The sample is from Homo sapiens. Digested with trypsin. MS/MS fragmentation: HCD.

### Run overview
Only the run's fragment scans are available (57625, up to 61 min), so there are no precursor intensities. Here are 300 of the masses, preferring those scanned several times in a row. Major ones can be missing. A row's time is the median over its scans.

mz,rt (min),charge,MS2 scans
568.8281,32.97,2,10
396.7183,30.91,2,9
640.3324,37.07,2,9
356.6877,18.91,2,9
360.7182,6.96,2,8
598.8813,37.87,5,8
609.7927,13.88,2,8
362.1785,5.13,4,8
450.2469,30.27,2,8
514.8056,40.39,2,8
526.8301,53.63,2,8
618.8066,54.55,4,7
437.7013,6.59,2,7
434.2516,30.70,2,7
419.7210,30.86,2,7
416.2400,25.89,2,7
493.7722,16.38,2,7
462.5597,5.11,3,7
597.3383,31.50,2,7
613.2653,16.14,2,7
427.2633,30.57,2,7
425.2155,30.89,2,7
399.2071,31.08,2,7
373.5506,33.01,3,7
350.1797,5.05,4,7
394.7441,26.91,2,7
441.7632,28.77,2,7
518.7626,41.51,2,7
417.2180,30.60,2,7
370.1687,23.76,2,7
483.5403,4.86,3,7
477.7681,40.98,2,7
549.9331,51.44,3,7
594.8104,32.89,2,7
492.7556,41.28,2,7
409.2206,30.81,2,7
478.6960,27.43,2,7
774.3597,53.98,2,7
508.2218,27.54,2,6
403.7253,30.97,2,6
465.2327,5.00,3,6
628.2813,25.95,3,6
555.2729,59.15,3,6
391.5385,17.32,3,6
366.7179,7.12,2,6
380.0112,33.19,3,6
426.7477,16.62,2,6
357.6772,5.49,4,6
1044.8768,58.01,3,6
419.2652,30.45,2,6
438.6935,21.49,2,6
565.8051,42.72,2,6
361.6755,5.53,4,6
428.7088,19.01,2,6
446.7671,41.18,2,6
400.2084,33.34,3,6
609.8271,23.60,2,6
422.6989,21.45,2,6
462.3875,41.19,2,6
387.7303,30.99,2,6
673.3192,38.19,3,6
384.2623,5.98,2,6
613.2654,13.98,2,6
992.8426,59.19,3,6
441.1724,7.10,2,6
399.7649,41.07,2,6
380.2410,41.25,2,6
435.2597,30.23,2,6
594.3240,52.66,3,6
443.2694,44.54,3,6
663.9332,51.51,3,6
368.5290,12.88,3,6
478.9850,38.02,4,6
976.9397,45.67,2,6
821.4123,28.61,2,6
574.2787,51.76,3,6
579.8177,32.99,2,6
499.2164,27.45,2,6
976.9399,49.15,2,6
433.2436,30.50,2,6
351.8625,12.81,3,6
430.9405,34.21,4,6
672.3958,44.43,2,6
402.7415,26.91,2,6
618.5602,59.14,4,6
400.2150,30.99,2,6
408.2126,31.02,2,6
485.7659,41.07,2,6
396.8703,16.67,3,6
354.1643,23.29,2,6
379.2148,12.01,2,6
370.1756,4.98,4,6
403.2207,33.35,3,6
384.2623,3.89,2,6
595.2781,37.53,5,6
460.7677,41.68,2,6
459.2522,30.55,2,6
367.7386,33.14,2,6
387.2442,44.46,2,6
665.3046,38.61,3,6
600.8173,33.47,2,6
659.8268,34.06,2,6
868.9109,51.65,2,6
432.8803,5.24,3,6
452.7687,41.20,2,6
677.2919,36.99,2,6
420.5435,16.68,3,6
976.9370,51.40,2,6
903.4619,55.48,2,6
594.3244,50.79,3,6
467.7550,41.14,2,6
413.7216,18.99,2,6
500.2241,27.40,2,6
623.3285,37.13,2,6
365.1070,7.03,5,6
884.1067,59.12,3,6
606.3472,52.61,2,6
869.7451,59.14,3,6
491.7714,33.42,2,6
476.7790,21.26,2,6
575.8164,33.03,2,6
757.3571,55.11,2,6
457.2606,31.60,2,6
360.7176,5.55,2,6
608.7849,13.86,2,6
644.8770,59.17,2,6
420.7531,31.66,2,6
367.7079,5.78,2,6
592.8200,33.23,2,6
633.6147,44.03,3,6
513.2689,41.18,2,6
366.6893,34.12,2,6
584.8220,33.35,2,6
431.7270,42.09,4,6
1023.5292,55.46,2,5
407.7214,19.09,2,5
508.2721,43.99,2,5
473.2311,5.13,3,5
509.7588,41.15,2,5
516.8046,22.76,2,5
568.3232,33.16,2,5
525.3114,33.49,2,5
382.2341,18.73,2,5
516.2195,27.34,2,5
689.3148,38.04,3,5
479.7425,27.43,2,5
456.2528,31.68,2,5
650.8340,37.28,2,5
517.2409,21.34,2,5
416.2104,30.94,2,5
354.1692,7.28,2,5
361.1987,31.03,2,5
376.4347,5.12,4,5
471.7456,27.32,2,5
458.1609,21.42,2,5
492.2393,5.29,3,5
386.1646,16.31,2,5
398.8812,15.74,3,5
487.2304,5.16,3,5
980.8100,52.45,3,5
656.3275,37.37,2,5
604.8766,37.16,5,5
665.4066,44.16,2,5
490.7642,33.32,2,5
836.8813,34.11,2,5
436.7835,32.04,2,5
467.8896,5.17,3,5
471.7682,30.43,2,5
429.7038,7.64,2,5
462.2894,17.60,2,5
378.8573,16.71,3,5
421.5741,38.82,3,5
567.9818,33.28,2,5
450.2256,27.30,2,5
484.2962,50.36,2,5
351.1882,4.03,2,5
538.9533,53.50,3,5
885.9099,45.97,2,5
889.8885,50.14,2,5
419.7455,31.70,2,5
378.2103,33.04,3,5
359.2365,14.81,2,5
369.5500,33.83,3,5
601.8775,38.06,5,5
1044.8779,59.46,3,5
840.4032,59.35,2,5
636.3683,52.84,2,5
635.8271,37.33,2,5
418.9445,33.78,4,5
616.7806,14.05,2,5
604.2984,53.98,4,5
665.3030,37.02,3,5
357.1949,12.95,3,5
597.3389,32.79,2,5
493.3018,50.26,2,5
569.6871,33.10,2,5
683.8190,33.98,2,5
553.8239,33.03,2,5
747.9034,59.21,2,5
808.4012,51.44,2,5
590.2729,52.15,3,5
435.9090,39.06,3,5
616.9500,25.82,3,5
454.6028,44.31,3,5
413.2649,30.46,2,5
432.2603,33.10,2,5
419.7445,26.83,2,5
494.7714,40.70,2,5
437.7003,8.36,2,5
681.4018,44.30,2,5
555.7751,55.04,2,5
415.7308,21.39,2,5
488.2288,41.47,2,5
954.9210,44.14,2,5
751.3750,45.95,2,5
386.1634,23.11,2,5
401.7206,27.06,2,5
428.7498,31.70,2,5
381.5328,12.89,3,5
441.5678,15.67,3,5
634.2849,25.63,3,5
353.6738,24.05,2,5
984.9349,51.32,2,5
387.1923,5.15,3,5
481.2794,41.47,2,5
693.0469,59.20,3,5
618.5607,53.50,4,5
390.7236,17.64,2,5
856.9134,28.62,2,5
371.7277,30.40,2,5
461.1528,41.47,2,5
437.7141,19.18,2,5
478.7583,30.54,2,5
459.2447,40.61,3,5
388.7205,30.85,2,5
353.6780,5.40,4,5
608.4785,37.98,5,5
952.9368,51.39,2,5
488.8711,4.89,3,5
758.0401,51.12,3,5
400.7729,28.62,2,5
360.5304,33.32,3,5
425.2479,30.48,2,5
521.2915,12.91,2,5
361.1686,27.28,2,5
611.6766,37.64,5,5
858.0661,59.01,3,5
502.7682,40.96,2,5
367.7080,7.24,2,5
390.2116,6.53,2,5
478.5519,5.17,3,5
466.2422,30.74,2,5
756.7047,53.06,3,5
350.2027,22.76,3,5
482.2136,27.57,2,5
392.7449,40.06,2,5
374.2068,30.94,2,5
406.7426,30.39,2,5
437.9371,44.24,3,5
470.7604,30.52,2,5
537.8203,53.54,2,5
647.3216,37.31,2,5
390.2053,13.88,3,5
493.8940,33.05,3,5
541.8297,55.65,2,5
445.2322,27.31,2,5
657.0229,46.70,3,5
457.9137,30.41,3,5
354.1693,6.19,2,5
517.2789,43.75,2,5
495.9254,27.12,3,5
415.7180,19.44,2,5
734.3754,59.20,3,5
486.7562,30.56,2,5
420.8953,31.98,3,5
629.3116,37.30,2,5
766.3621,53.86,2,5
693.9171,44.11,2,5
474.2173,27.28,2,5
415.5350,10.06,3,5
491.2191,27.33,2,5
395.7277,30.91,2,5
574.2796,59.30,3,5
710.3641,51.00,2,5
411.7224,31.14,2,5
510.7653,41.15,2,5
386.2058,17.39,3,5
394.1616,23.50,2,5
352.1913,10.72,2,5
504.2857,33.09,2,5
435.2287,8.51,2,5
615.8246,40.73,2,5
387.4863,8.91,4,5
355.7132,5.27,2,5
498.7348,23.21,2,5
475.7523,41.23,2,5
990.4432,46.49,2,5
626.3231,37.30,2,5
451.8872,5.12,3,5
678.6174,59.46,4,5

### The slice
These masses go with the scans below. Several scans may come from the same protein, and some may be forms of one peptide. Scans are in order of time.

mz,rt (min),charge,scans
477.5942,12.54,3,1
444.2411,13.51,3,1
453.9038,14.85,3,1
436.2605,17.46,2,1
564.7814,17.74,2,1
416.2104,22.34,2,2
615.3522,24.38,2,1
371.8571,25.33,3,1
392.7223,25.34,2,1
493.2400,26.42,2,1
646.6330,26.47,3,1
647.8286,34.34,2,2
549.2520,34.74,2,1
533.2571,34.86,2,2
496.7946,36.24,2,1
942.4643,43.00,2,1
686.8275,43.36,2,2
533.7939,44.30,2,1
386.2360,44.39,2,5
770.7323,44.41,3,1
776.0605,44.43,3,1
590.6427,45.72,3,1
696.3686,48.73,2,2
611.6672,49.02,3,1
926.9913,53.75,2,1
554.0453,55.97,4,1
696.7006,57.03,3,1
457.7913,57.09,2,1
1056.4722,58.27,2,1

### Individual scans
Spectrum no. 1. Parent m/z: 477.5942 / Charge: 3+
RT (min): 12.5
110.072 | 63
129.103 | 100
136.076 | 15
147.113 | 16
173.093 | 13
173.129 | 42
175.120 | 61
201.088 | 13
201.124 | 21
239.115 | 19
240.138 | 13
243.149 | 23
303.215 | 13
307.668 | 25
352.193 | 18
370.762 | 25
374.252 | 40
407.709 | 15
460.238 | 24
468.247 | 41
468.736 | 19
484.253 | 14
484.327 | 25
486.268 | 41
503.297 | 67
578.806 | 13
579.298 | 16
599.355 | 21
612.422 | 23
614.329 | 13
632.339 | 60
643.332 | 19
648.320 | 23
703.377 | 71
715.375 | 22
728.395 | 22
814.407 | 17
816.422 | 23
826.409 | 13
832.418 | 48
Interpretation: KQQTLEAEEAKR
Estimated probability: 99%
Also possible: none
Fragment matches: 173.093 [int EA-28]; 175.120 [y1]; 201.088 [int EA]; 240.138 [b2-17]; 243.149 [y4-18^2+]; 303.215 [y2]; 307.668 [y5-18^2+]; 352.193 [y6^2+]; 374.252 [y3]; 407.709 [y7-18^2+]; 486.268 [b4]; 503.297 [y4]; 578.806 [y10-18^2+]; 579.298 [y10-17^2+]; 599.355 [b5]; 614.329 [y5-18]; 632.339 [y5]; 643.332 [y11-17^2+]; 703.377 [y6]; 728.395 [b6]; 814.407 [y7-18]; 832.418 [y7]

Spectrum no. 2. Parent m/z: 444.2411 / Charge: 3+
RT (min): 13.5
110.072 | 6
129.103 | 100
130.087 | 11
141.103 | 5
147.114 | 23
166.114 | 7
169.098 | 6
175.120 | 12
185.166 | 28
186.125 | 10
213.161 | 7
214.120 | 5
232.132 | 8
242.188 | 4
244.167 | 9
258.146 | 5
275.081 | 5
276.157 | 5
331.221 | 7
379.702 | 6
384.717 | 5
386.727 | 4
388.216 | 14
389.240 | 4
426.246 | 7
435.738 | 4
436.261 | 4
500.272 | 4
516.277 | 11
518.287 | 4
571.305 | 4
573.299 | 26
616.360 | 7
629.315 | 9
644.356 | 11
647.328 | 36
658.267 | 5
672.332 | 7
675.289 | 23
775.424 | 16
Interpretation: GKNC[Carbamidomethyl]VAIAADRR
Estimated probability: 99%
Also possible: none
Fragment matches: 166.114 [y2^2+]; 169.098 [b2-17]; 175.120 [y1]; 186.125 [b2]; 331.221 [y2]; 386.727 [y7^2+]; 436.261 [y8^2+]; 516.277 [y9^2+]; 573.299 [y10^2+]

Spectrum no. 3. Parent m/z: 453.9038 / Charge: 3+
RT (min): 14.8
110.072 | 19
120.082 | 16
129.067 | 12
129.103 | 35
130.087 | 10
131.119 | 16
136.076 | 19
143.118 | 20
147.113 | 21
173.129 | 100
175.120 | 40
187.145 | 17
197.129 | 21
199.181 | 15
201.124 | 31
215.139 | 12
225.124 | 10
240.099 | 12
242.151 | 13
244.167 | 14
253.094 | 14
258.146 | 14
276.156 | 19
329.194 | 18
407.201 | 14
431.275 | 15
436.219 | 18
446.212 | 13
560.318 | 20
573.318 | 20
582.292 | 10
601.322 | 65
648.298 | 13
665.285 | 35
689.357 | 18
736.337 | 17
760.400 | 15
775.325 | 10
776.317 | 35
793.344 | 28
Interpretation: QQTLEAEEAK[Carbamidomethyl]R
Estimated probability: 70%
Also possible: something else - 30%
Fragment matches: 175.120 [y1]; 240.099 [b2-17]; 431.275 [y3]; 436.219 [y7-18^2+]; 560.318 [y4]; 582.292 [b5-18]; 689.357 [y5]; 760.400 [y6]

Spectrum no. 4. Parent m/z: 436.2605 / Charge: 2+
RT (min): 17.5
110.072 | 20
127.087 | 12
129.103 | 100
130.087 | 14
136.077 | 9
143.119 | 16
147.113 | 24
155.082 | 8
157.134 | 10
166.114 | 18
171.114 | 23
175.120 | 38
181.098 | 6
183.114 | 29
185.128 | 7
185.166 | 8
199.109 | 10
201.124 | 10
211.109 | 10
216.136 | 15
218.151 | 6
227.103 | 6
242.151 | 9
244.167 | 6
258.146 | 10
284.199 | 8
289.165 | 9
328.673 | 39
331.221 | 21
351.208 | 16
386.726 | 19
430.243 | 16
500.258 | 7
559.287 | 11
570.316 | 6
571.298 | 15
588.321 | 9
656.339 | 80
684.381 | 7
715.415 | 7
Relative to scan 2, the neutral mass is about 459.20 Da lighter. The peaks in common include that scan's y1, y2 and y7^2+.
Interpretation: VAIAADRR
Estimated probability: 99%
Also possible: none
Fragment matches: 143.119 [a2]; 171.114 [b2]; 175.120 [y1]; 284.199 [b3]; 331.221 [y2]; 351.208 [y6^2+]; 386.726 [y7^2+]; 500.258 [y4-17]; 570.316 [y5-18]; 571.298 [y5-17]; 588.321 [y5]; 684.381 [y6-17]

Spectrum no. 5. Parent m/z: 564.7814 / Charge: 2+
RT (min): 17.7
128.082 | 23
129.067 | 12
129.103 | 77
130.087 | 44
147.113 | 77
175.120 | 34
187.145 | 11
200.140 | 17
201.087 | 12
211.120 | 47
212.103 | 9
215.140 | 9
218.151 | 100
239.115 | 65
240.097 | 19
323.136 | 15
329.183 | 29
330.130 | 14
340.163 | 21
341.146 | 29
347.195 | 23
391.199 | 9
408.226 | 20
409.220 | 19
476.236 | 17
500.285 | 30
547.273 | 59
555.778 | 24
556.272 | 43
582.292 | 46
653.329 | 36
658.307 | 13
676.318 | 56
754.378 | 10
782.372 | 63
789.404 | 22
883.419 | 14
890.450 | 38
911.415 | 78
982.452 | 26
Interpretation: QQT[Dehydrated]LEAEEAK
Estimated probability: 55%
Also possible: something else - 45%
Fragment matches: 129.103 [y1-18]; 130.087 [y1-17]; 147.113 [y1]; 200.140 [y2-18]; 201.087 [int EA]; 212.103 [int QT[Dehydrated]]; 218.151 [y2]; 239.115 [b2-18]; 240.097 [b2-17]; 323.136 [b3-17]; 329.183 [y3-18]; 330.130 [int EAE]; 340.163 [b3]; 347.195 [y3]; 476.236 [y4]; 547.273 [y5]; 555.778 [precursor-18^2+]; 556.272 [precursor-17^2+]; 582.292 [b5]; 653.329 [b6]; 658.307 [y6-18]; 676.318 [y6]; 754.378 [a7]; 782.372 [b7]; 789.404 [y7]; 883.419 [a8]; 911.415 [b8]; 982.452 [b9]

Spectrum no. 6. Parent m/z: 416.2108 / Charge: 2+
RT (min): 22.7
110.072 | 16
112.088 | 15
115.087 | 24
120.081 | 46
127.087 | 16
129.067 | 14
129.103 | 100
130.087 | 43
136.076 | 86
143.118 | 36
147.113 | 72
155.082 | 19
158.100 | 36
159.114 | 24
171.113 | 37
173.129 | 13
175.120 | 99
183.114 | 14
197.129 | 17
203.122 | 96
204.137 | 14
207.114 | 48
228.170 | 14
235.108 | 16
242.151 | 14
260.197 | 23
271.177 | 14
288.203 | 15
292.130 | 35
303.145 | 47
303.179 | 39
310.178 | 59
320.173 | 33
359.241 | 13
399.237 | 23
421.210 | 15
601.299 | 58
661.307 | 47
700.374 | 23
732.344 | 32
Interpretation: VAGWDQR
Estimated probability: 95%
Also possible: none
Fragment matches: 112.088 [Imm-R-17]; 143.118 [a2]; 171.113 [b2]; 175.120 [y1]; 303.179 [y2]; 661.307 [y5]; 732.344 [y6]

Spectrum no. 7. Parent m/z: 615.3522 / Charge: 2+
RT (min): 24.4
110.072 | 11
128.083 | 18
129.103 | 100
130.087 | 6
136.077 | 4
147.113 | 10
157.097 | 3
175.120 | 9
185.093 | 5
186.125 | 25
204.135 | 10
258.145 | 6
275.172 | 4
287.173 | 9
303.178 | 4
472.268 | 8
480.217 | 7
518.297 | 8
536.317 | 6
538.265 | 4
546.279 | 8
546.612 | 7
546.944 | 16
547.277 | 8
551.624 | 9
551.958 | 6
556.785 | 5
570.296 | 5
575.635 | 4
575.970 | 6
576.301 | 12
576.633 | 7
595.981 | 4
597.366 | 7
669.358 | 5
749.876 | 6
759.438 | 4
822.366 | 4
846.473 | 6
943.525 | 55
Interpretation: TGKPSGAISGVQK
Estimated probability: 99%
Also possible: none
Fragment matches: 129.103 [y1-18]; 130.087 [y1-17]; 147.113 [y1]; 258.145 [y2-17]; 275.172 [y2]; 287.173 [b3]; 472.268 [y10^2+]; 518.297 [y5]; 536.317 [y11^2+]; 759.438 [y8]; 846.473 [y9]; 943.525 [y10]

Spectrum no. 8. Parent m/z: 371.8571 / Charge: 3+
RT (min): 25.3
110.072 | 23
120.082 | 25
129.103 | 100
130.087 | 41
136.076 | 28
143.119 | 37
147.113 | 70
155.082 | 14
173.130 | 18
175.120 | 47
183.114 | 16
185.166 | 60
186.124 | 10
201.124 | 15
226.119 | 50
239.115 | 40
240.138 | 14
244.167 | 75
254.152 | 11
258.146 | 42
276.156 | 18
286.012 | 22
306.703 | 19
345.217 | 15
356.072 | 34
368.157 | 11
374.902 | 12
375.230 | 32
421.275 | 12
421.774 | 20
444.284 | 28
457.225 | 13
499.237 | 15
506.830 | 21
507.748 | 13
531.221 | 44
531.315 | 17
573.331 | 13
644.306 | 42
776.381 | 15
Interpretation: VTHEGNTVEK
Estimated probability: 99%
Also possible: none
Fragment matches: 110.072 [Imm-H]; 129.103 [y1-18]; 130.087 [y1-17]; 147.113 [y1]; 173.130 [a2]; 183.114 [b2-18]; 201.124 [b2]; 258.146 [y2-18]; 276.156 [y2]; 368.157 [int THE]; 375.230 [y3]; 457.225 [y8^2+]; 499.237 [y9-17^2+]; 507.748 [y9^2+]; 776.381 [y7]

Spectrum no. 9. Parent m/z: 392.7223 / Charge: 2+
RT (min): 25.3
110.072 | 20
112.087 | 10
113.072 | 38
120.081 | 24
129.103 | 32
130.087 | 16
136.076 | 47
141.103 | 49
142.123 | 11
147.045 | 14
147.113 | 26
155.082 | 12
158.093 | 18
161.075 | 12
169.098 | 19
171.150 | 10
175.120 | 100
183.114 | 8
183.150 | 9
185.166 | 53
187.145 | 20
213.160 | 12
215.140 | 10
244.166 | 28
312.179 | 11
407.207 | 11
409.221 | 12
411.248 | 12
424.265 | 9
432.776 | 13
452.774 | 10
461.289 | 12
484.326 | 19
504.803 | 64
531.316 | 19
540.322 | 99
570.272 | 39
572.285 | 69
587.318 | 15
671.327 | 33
Interpretation: no peptide assigned

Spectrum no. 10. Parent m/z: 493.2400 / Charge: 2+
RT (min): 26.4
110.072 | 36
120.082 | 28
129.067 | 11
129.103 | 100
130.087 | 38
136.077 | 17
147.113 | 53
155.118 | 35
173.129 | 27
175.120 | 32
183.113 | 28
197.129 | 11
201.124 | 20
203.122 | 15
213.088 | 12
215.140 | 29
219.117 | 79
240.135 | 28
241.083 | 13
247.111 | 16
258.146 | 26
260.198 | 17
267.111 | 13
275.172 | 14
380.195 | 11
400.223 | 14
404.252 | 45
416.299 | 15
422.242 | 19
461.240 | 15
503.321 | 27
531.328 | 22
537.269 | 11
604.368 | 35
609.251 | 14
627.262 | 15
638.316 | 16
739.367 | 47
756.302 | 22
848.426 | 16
Interpretation: M[Oxidation]VTTDFQK
Estimated probability: 99%
Also possible: none
Fragment matches: 120.082 [Imm-F]; 129.103 [y1-18]; 130.087 [y1-17]; 147.113 [y1]; 183.113 [b2-64]; 219.117 [a2]; 247.111 [b2]; 258.146 [y2-17]; 275.172 [y2]; 422.242 [y3]; 461.240 [precursor-64^2+]; 537.269 [y4]; 638.316 [y5]; 739.367 [y6]

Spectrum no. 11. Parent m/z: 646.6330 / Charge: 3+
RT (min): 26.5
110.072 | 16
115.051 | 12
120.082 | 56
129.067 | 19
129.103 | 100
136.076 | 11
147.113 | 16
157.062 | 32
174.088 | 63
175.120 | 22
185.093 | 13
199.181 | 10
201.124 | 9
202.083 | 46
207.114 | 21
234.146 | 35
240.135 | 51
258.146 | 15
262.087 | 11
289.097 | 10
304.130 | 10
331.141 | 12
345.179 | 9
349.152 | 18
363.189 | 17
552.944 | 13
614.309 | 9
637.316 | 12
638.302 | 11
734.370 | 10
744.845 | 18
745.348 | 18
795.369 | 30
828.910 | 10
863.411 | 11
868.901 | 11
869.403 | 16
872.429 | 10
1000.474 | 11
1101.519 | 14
Interpretation: NSFTC[Carbamidomethyl]QVTHEGNTVEKS
Estimated probability: 99%
Also possible: none
Fragment matches: 110.072 [Imm-H]; 120.082 [Imm-F]; 174.088 [a2]; 201.124 [int VT]; 202.083 [b2]; 234.146 [y2]; 240.135 [int EK-18]; 258.146 [int EK]; 262.087 [int TC[Carbamidomethyl]]; 289.097 [int C[Carbamidomethyl]Q]; 331.141 [b3-18]; 345.179 [y3-18]; 349.152 [b3]; 363.189 [y3]; 734.370 [y7]; 744.845 [y13^2+]; 745.348 [y13^2+ iso1]; 795.369 [y14^2+]; 863.411 [y8]; 868.901 [y15^2+]; 869.403 [y15^2+ iso1]; 1000.474 [y9]; 1101.519 [y10]

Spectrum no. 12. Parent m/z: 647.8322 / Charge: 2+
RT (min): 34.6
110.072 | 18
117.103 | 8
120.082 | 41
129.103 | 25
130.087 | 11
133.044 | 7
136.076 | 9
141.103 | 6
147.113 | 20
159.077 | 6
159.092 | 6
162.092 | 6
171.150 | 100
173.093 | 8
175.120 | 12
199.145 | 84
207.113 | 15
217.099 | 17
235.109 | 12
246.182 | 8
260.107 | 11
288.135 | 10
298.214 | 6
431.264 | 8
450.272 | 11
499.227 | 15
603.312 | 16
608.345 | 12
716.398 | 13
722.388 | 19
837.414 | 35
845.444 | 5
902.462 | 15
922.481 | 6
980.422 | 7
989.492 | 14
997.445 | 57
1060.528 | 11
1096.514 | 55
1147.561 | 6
Interpretation: VVVC[Carbamidomethyl]DNGTGFVK
Estimated probability: 99%
Also possible: none
Fragment matches: 120.082 [Imm-F]; 129.103 [y1-18]; 130.087 [y1-17]; 133.044 [Imm-C(cam)]; 147.113 [y1]; 159.077 [int GT]; 171.150 [a2]; 199.145 [b2]; 246.182 [y2]; 260.107 [int VC[Carbamidomethyl]]; 298.214 [b3]; 450.272 [y4]; 499.227 [y9^2+]; 608.345 [y6]; 722.388 [y7]; 837.414 [y8]; 980.422 [y9-17]; 997.445 [y9]; 1096.514 [y10]

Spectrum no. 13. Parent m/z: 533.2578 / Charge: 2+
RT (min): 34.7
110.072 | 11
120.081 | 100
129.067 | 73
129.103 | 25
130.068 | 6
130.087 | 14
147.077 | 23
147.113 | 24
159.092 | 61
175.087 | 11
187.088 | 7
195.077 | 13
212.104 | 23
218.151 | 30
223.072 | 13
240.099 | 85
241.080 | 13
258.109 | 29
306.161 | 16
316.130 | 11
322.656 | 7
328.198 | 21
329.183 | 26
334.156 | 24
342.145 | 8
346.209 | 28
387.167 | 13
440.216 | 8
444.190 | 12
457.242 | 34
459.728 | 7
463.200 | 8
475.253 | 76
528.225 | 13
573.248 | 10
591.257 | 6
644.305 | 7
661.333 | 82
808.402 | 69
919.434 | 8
Interpretation: EQFWEQAK
Estimated probability: 99%
Also possible: none
Fragment matches: 120.081 [Imm-F]; 129.103 [y1-18]; 130.087 [y1-17]; 147.113 [y1]; 159.092 [Imm-W]; 218.151 [y2]; 240.099 [b2-18]; 241.080 [b2-17]; 258.109 [b2]; 306.161 [int FW-28]; 316.130 [int WE]; 322.656 [y5-17^2+]; 328.198 [y3-18]; 329.183 [y3-17]; 334.156 [int FW]; 346.209 [y3]; 387.167 [b3-18]; 444.190 [int WEQ]; 457.242 [y4-18]; 459.728 [y7-18^2+]; 463.200 [int FWE]; 475.253 [y4]; 573.248 [b4-18]; 591.257 [b4]; 644.305 [y5-17]; 661.333 [y5]; 808.402 [y6]; 919.434 [y7-17]

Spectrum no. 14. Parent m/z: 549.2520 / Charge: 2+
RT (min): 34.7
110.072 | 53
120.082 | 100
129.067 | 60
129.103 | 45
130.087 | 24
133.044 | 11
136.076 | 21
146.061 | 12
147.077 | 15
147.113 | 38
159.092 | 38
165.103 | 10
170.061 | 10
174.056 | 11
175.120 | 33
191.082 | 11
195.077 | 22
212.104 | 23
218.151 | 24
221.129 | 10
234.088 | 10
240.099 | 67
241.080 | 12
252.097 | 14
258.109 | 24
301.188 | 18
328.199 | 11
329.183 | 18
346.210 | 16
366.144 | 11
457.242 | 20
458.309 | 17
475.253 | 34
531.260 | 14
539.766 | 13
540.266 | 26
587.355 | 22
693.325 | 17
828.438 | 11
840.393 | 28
Relative to scan 13, the neutral mass is about 31.99 Da heavier. Shared peaks include that scan's b2, y1, y2, y3 and y4. Moved by the same mass: that scan's y5 to 693.325, y6 to 840.393.
Interpretation: EQFW[Dioxidation]EQAK
Estimated probability: 90%
Also possible: none
Fragment matches: 120.082 [Imm-F]; 129.103 [y1-18]; 130.087 [y1-17]; 147.113 [y1]; 159.092 [Imm-W]; 218.151 [y2]; 240.099 [b2-18]; 258.109 [b2]; 328.199 [y3-18]; 329.183 [y3-17]; 346.210 [y3]; 366.144 [int FW[Dioxidation]]; 457.242 [y4-18]; 475.253 [y4]; 693.325 [y5]; 840.393 [y6]

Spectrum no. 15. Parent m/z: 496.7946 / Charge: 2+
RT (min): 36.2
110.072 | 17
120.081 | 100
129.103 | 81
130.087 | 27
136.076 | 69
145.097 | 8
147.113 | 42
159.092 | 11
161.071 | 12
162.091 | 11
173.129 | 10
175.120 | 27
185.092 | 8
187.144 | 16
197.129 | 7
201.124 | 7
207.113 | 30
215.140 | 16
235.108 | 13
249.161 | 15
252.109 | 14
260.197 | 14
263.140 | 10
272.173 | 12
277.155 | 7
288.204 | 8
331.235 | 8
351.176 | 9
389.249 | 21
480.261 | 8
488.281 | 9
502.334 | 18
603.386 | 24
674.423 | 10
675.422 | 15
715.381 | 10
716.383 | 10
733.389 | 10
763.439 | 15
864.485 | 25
Interpretation: KTGDLFAIK
Estimated probability: 99%
Also possible: none
Fragment matches: 120.081 [Imm-F]; 129.103 [y1-18]; 130.087 [y1-17]; 147.113 [y1]; 260.197 [y2]; 331.235 [y3]; 488.281 [precursor-17^2+]; 715.381 [b7-18]; 733.389 [b7]; 763.439 [y7]; 864.485 [y8]

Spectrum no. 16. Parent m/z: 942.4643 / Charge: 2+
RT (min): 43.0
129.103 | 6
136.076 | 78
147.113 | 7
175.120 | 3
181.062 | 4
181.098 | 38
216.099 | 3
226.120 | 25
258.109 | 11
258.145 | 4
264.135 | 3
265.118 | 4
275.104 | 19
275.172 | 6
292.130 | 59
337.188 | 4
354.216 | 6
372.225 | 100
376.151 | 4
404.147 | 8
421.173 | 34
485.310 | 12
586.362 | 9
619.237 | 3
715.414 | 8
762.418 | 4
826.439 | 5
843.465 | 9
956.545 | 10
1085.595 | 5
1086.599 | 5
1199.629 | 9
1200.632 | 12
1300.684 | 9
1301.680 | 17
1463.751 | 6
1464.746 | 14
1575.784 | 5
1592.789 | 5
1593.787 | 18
Interpretation: YQEYTNELQETLPQK
Estimated probability: 99%
Also possible: none
Fragment matches: 129.103 [y1-18]; 136.076 [Imm-Y]; 147.113 [y1]; 216.099 [int TN]; 226.120 [int PQ]; 258.109 [int QE]; 258.145 [y2-17]; 264.135 [a2]; 265.118 [int YT]; 275.104 [b2-17]; 275.172 [y2]; 292.130 [b2]; 354.216 [y3-18]; 372.225 [y3]; 404.147 [b3-17]; 421.173 [b3]; 485.310 [y4]; 586.362 [y5]; 826.439 [y7-17]; 843.465 [y7]; 956.545 [y8]; 1085.595 [y9]; 1086.599 [y9 iso1]; 1199.629 [y10]; 1200.632 [y10 iso1]; 1300.684 [y11]; 1463.751 [y12]; 1592.789 [y13]

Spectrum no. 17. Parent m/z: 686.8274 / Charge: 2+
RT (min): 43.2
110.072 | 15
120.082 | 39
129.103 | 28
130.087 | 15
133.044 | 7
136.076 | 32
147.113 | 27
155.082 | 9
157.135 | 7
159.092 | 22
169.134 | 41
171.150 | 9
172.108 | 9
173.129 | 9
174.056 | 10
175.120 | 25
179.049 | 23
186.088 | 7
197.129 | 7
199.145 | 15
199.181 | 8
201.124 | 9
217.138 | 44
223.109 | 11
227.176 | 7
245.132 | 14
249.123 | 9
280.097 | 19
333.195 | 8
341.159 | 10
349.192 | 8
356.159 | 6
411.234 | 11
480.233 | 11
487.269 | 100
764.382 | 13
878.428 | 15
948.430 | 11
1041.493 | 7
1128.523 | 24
Interpretation: IMSYNGGAVMAMK
Estimated probability: 99%
Also possible: none
Fragment matches: 129.103 [y1-18]; 130.087 [y1-17]; 136.076 [Imm-Y]; 147.113 [y1]; 186.088 [int GGA]; 217.138 [a2]; 245.132 [b2]; 349.192 [y3]; 480.233 [y4]; 764.382 [y8]; 878.428 [y9]; 1041.493 [y10]; 1128.523 [y11]

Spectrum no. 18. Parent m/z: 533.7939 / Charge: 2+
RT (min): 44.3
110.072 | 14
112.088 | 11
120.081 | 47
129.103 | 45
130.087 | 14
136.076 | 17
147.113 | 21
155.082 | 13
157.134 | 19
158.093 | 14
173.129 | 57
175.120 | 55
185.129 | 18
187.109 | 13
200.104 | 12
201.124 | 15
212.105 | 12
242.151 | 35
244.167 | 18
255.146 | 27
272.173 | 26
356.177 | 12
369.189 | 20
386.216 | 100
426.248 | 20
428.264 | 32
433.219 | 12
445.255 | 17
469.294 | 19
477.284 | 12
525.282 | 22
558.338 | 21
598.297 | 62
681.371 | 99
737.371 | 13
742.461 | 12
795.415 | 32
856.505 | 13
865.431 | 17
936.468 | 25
Interpretation: IAQRPDNPR
Estimated probability: 99%
Also possible: none
Fragment matches: 112.088 [Imm-R-17]; 157.134 [a2]; 158.093 [y1-17]; 175.120 [y1]; 185.129 [b2]; 200.104 [int AQ]; 212.105 [int NP]; 255.146 [y2-17]; 272.173 [y2]; 369.189 [y3-17]; 386.216 [y3]; 433.219 [y7-17^2+]; 469.294 [b4]; 525.282 [precursor-17^2+]; 598.297 [y5]; 681.371 [b6]; 737.371 [y6-17]; 795.415 [b7]; 865.431 [y7-17]; 936.468 [y8-17]

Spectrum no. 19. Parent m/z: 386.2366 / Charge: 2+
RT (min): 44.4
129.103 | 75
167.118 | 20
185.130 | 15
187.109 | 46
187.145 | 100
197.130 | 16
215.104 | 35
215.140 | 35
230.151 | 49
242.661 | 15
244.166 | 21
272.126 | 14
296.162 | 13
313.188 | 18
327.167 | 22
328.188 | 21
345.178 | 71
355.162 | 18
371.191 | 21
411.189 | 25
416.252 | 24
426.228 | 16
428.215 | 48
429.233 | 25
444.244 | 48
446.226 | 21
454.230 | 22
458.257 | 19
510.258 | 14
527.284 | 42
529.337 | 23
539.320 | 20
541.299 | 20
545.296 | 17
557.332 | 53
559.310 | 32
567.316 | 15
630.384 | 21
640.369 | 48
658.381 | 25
Interpretation: LVTDLT[Dehydrated]K
Estimated probability: 55%
Also possible: something else - 45%
Fragment matches: 129.103 [y1-18]; 230.151 [y2]; 429.233 [b4]; 458.257 [y4]; 541.299 [y5-18]; 559.310 [y5]; 640.369 [y6-18]; 658.381 [y6]

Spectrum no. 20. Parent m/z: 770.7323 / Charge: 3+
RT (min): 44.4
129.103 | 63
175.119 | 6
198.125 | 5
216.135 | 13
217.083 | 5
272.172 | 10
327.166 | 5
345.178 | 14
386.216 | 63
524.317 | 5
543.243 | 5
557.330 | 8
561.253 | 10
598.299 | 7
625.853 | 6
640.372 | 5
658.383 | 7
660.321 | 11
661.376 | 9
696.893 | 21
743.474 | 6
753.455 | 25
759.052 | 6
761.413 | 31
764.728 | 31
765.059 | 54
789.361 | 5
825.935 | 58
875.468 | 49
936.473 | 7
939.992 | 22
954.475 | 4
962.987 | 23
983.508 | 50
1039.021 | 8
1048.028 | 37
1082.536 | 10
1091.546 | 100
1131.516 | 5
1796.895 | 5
Against scan 18, the neutral mass is about 1243.60 Da heavier. Shared peaks include that scan's y1, y2, y3 and y5.
Interpretation: KSESEVEEAAAIIAQRPDNPR
Estimated probability: 99%
Also possible: none
Fragment matches: 175.119 [y1]; 198.125 [b2-18]; 216.135 [b2]; 217.083 [int SE]; 272.172 [y2]; 327.166 [b3-18]; 345.178 [b3]; 386.216 [y3]; 543.243 [b5-18]; 561.253 [b5]; 598.299 [y5]; 625.853 [y11^2+]; 660.321 [b6]; 661.376 [y12^2+]; 696.893 [y13^2+]; 761.413 [y14^2+]; 764.728 [precursor-18^3+]; 765.059 [precursor-17^3+]; 789.361 [b7]; 825.935 [y15^2+]; 875.468 [y16^2+]; 936.473 [y8-17]; 939.992 [y17^2+]; 954.475 [b18-17^2+]; 962.987 [b18^2+]; 983.508 [y18^2+]; 1039.021 [y19-18^2+]; 1048.028 [y19^2+]; 1082.536 [y20-18^2+]; 1091.546 [y20^2+]; 1131.516 [b11]

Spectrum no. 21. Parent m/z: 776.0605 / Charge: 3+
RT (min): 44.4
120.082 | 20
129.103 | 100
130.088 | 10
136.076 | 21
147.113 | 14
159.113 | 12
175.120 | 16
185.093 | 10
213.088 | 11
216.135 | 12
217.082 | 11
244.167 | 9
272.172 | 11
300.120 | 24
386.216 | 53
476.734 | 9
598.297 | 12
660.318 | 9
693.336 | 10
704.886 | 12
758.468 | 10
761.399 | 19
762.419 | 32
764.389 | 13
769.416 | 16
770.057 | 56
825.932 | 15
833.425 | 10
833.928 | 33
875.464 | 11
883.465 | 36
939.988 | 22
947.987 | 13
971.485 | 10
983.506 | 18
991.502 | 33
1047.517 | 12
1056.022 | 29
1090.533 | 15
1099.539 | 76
Interpretation: none found

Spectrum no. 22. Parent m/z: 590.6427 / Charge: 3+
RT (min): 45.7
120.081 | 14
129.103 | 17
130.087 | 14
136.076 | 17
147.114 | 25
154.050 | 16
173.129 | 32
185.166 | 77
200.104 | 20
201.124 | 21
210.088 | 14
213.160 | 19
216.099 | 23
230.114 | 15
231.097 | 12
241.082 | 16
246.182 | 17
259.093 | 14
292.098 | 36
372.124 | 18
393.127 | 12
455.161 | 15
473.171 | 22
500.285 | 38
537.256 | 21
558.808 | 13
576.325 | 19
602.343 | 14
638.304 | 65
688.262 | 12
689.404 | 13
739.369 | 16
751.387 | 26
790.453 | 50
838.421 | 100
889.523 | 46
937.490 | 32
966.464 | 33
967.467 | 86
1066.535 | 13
Compared with scan 10, this peptide measures about 784.44 Da heavier. Shared peaks include scan 10's y1, y4, y5 and y6.
Interpretation: RFGIQAQMVTTDFQK
Estimated probability: 90%
Also possible: none
Fragment matches: 120.081 [Imm-F]; 129.103 [y1-18]; 130.087 [y1-17]; 147.114 [y1]; 537.256 [y4]; 602.343 [b5]; 638.304 [y5]; 739.369 [y6]; 838.421 [y7]

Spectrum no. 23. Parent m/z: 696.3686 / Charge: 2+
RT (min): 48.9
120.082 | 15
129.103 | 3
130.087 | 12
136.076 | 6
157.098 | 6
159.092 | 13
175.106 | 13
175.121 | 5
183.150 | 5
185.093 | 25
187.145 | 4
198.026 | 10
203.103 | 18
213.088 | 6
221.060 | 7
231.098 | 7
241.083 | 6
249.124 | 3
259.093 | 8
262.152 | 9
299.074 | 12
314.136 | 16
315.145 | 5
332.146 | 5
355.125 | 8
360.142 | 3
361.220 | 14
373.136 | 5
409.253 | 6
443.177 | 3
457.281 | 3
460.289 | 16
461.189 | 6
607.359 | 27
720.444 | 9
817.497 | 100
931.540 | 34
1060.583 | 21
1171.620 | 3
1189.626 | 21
Interpretation: TTEENPIFVVSR
Estimated probability: 99%
Also possible: none
Fragment matches: 120.082 [Imm-F]; 175.106 [a2]; 175.121 [y1]; 185.093 [b2-18]; 203.103 [b2]; 213.088 [int TE-18]; 231.098 [int TE]; 241.083 [int EE-18]; 259.093 [int EE]; 262.152 [y2]; 314.136 [b3-18]; 332.146 [b3]; 355.125 [int EEN-18]; 360.142 [int TEE]; 361.220 [y3]; 373.136 [int EEN]; 409.253 [y7^2+]; 443.177 [b4-18]; 457.281 [int PIFV]; 460.289 [y4]; 461.189 [b4]; 607.359 [y5]; 720.444 [y6]; 817.497 [y7]; 931.540 [y8]; 1060.583 [y9]; 1171.620 [y10-18]; 1189.626 [y10]

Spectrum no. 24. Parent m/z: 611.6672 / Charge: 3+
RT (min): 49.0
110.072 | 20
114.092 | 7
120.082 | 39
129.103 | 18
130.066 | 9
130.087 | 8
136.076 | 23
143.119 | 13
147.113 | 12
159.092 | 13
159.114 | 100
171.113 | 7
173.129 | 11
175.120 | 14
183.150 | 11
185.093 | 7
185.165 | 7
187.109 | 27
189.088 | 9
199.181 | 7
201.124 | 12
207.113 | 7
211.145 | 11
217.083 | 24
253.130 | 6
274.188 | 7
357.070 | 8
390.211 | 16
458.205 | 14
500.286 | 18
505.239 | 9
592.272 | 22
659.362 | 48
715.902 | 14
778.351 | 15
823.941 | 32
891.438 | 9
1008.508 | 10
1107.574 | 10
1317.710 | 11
Interpretation: SVSELPIVHRDWLN[Ammonia-loss]GK
Estimated probability: 35%
Also possible: something else - 65%
Fragment matches: 110.072 [Imm-H]; 129.103 [y1-18]; 130.087 [y1-17]; 147.113 [y1]; 159.092 [Imm-W]; 159.114 [a2]; 183.150 [int LP-28]; 187.109 [b2]; 189.088 [int SE-28]; 211.145 [int LP]; 217.083 [int SE]; 659.362 [y11^2+]; 715.902 [y12^2+]; 823.941 [y14^2+]; 1008.508 [y8]; 1107.574 [y9]; 1317.710 [y11]

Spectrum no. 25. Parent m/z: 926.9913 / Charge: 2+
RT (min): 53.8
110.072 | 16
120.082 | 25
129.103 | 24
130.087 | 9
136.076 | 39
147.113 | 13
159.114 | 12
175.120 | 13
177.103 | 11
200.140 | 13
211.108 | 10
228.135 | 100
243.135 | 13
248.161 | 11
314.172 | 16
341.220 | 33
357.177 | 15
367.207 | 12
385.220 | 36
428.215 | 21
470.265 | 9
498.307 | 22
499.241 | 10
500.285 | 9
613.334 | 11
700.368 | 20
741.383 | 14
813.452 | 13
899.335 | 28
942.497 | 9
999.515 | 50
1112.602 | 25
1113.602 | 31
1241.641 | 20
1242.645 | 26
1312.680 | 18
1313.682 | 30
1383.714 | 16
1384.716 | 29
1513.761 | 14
Interpretation: INLEAAELGEISDIHTK
Estimated probability: 99%
Also possible: none
Fragment matches: 110.072 [Imm-H]; 129.103 [y1-18]; 130.087 [y1-17]; 147.113 [y1]; 200.140 [a2]; 211.108 [b2-17]; 228.135 [b2]; 243.135 [int LE]; 248.161 [y2]; 314.172 [int LEA]; 341.220 [b3]; 357.177 [int NLE]; 367.207 [y3-18]; 385.220 [y3]; 428.215 [int NLEA]; 470.265 [b4]; 498.307 [y4]; 613.334 [y5]; 700.368 [y6]; 741.383 [b7]; 813.452 [y7]; 942.497 [y8]; 999.515 [y9]; 1112.602 [y10]; 1113.602 [y10 iso1]; 1241.641 [y11]; 1242.645 [y11 iso1]; 1312.680 [y12]; 1383.714 [y13]

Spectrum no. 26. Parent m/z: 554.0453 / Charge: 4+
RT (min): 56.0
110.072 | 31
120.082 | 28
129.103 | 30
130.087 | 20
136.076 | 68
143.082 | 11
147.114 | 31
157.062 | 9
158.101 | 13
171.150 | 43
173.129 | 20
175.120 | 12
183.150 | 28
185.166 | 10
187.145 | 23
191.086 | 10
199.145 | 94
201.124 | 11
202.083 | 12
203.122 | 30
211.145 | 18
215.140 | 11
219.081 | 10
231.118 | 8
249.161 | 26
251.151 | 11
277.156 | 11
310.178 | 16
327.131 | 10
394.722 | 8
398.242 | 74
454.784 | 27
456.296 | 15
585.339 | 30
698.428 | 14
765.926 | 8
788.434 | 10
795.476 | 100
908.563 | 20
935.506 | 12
Interpretation: IYIHSYNTATIFHELVYK with an M+1 precursor
Estimated probability: 90%
Also possible: none
Fragment matches: 110.072 [Imm-H]; 120.082 [Imm-F]; 129.103 [y1-18]; 130.087 [y1-17]; 136.076 [Imm-Y]; 147.114 [y1]; 249.161 [a2]; 277.156 [b2]; 310.178 [y2]; 394.722 [y6^2+]; 788.434 [y6]; 935.506 [y7]

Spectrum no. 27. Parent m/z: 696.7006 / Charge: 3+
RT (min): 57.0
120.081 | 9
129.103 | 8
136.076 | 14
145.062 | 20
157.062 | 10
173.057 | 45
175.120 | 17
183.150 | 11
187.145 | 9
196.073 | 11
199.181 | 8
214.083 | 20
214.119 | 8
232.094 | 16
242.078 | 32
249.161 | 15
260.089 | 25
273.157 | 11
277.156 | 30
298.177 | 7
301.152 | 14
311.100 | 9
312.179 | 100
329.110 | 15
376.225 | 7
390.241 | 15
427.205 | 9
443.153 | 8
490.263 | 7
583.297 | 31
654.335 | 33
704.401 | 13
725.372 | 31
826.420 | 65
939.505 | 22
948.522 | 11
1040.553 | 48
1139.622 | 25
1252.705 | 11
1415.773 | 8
Interpretation: DGSSGGVIYLVTITAAGVDHR
Estimated probability: 99%
Also possible: none
Fragment matches: 136.076 [Imm-Y]; 145.062 [a2]; 173.057 [b2]; 175.120 [y1]; 214.119 [int GGV]; 232.094 [a3]; 242.078 [b3-18]; 249.161 [int IY-28]; 260.089 [b3]; 277.156 [int IY]; 301.152 [int SGGV]; 312.179 [y2]; 329.110 [b4-18]; 376.225 [int VIY]; 390.241 [int IYL]; 427.205 [y3]; 443.153 [b6-18]; 583.297 [y5]; 654.335 [y6]; 725.372 [y7]; 826.420 [y8]; 939.505 [y9]; 1040.553 [y10]; 1139.622 [y11]; 1252.705 [y12]; 1415.773 [y13]

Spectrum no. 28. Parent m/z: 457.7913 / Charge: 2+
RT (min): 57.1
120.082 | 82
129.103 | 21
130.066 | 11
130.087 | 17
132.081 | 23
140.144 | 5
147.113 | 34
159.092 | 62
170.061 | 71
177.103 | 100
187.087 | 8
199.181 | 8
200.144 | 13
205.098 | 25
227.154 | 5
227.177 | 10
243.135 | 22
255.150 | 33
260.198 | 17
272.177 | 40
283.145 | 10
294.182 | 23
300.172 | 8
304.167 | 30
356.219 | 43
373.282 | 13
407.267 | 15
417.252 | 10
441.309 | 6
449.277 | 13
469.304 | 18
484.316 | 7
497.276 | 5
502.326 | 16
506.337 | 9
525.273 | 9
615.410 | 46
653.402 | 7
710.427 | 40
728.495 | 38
Interpretation: WLIELIK
Estimated probability: 99%
Also possible: none
Fragment matches: 129.103 [y1-18]; 130.087 [y1-17]; 147.113 [y1]; 159.092 [Imm-W]; 260.198 [y2]; 272.177 [a2]; 300.172 [b2]; 356.219 [int LIE]; 373.282 [y3]; 449.277 [precursor-17^2+]; 469.304 [int LIEL]; 484.316 [y4-18]; 502.326 [y4]; 615.410 [y5]; 728.495 [y6]
Another precursor seems to contribute: GFGFVLFK [z=2] - 205.098 [b2]; 294.182 [y2]; 407.267 [y3]; 506.337 [y4]; 653.402 [y5]; 710.427 [y6]

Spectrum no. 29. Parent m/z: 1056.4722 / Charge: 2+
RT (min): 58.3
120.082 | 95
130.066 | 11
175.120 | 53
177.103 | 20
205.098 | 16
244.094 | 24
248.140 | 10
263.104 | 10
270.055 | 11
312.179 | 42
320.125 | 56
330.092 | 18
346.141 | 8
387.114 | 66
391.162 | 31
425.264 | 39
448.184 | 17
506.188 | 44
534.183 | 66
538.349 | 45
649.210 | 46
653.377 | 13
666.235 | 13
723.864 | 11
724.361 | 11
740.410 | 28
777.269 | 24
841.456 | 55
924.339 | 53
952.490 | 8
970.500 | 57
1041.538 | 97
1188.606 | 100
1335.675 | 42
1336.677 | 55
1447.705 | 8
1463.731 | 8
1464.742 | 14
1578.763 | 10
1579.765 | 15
Interpretation: C[Pyro-carbamidomethyl]WGFDQFFAETSDILHR
Estimated probability: 75%
Also possible: something else - 25%
Fragment matches: 120.082 [Imm-F]; 175.120 [y1]; 177.103 [int GF-28]; 205.098 [int GF]; 244.094 [int DQ]; 263.104 [int FD]; 312.179 [y2]; 320.125 [int GFD]; 330.092 [b2]; 387.114 [b3]; 391.162 [int FDQ]; 425.264 [y3]; 448.184 [int GFDQ]; 506.188 [a4]; 534.183 [b4]; 538.349 [y4]; 649.210 [b5]; 653.377 [y5]; 723.864 [y12-17^2+]; 724.361 [y12-17^2+ iso1]; 740.410 [y6]; 777.269 [b6]; 841.456 [y7]; 924.339 [b7]; 952.490 [y8-18]; 970.500 [y8]; 1041.538 [y9]; 1188.606 [y10]; 1335.675 [y11]; 1336.677 [y11 iso1]; 1463.731 [y12]; 1578.763 [y13]; 1579.765 [y13 iso1]

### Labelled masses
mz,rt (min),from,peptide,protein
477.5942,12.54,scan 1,KQQTLEAEEAKR,DBN1
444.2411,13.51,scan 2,GKNC[Carbamidomethyl]VAIAADRR,PSMB3
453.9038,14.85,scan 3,QQTLEAEEAK[Carbamidomethyl]R (uncertain),"DBN1, if the peptide is right"
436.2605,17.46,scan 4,VAIAADRR,PSMB3
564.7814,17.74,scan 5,QQT[Dehydrated]LEAEEAK (uncertain),"DBN1, if the peptide is right"
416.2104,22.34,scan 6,VAGWDQR,PSMB9
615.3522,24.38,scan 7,TGKPSGAISGVQK,TBK1
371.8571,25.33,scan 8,VTHEGNTVEK,-
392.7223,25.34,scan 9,unassigned,-
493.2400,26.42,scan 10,M[Oxidation]VTTDFQK,PSMB3
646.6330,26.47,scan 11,NSFTC[Carbamidomethyl]QVTHEGNTVEKS,-
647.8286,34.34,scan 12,VVVC[Carbamidomethyl]DNGTGFVK,ACTR2
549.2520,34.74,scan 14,EQFW[Dioxidation]EQAK,DBN1
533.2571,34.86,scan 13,EQFWEQAK,DBN1
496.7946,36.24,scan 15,KTGDLFAIK,TBK1
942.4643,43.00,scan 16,YQEYTNELQETLPQK,TBK1
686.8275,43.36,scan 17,IMSYNGGAVMAMK,PSMB3
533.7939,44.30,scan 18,IAQRPDNPR,DBN1
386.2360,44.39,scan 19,LVTDLT[Dehydrated]K (uncertain),"ALB of Bos taurus, a contaminant, if the peptide is right"
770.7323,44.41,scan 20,KSESEVEEAAAIIAQRPDNPR,DBN1
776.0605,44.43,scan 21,unassigned,-
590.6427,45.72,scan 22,RFGIQAQMVTTDFQK,PSMB3
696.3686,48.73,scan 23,TTEENPIFVVSR,TBK1
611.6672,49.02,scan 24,SVSELPIVHRDWLN[Ammonia-loss]GK (only a guess),-
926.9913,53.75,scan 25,INLEAAELGEISDIHTK,TBK1
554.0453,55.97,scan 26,IYIHSYNTATIFHELVYK with an M+1 precursor,TBK1
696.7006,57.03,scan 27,DGSSGGVIYLVTITAAGVDHR,PSMB9
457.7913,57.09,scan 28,WLIELIK,TBK1
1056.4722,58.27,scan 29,C[Pyro-carbamidomethyl]WGFDQFFAETSDILHR (uncertain),"TBK1, if the peptide is right"

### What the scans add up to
- Scans 1, 13, 14, 18 and 20: 4 peptides of Drebrin (DBN1, Q16643). These scans cover residues 178-185, 238-249 and 271-291 of its 649 residues. Scans 3 and 5 may belong here too.
- Scans 2, 4, 10, 17 and 22: 5 peptides of Proteasome subunit beta type-3 (PSMB3, P49720). These scans cover residues 3-41 of its 205 residues.
- Scans 6 and 27: 2 peptides of Proteasome subunit beta type-9 (PSMB9, P28065). These scans cover residues 120-126 and 186-206 of its 219 residues.
- Scans 7, 15, 16, 23, 25, 26 and 28: 7 peptides of Serine/threonine-protein kinase TBK1 (TBK1, Q9UHD2). These scans cover residues 30-38, 239-251, 324-341, 373-384, 445-451, 488-504 and 647-661 of its 729 residues. Scan 29 may belong here too.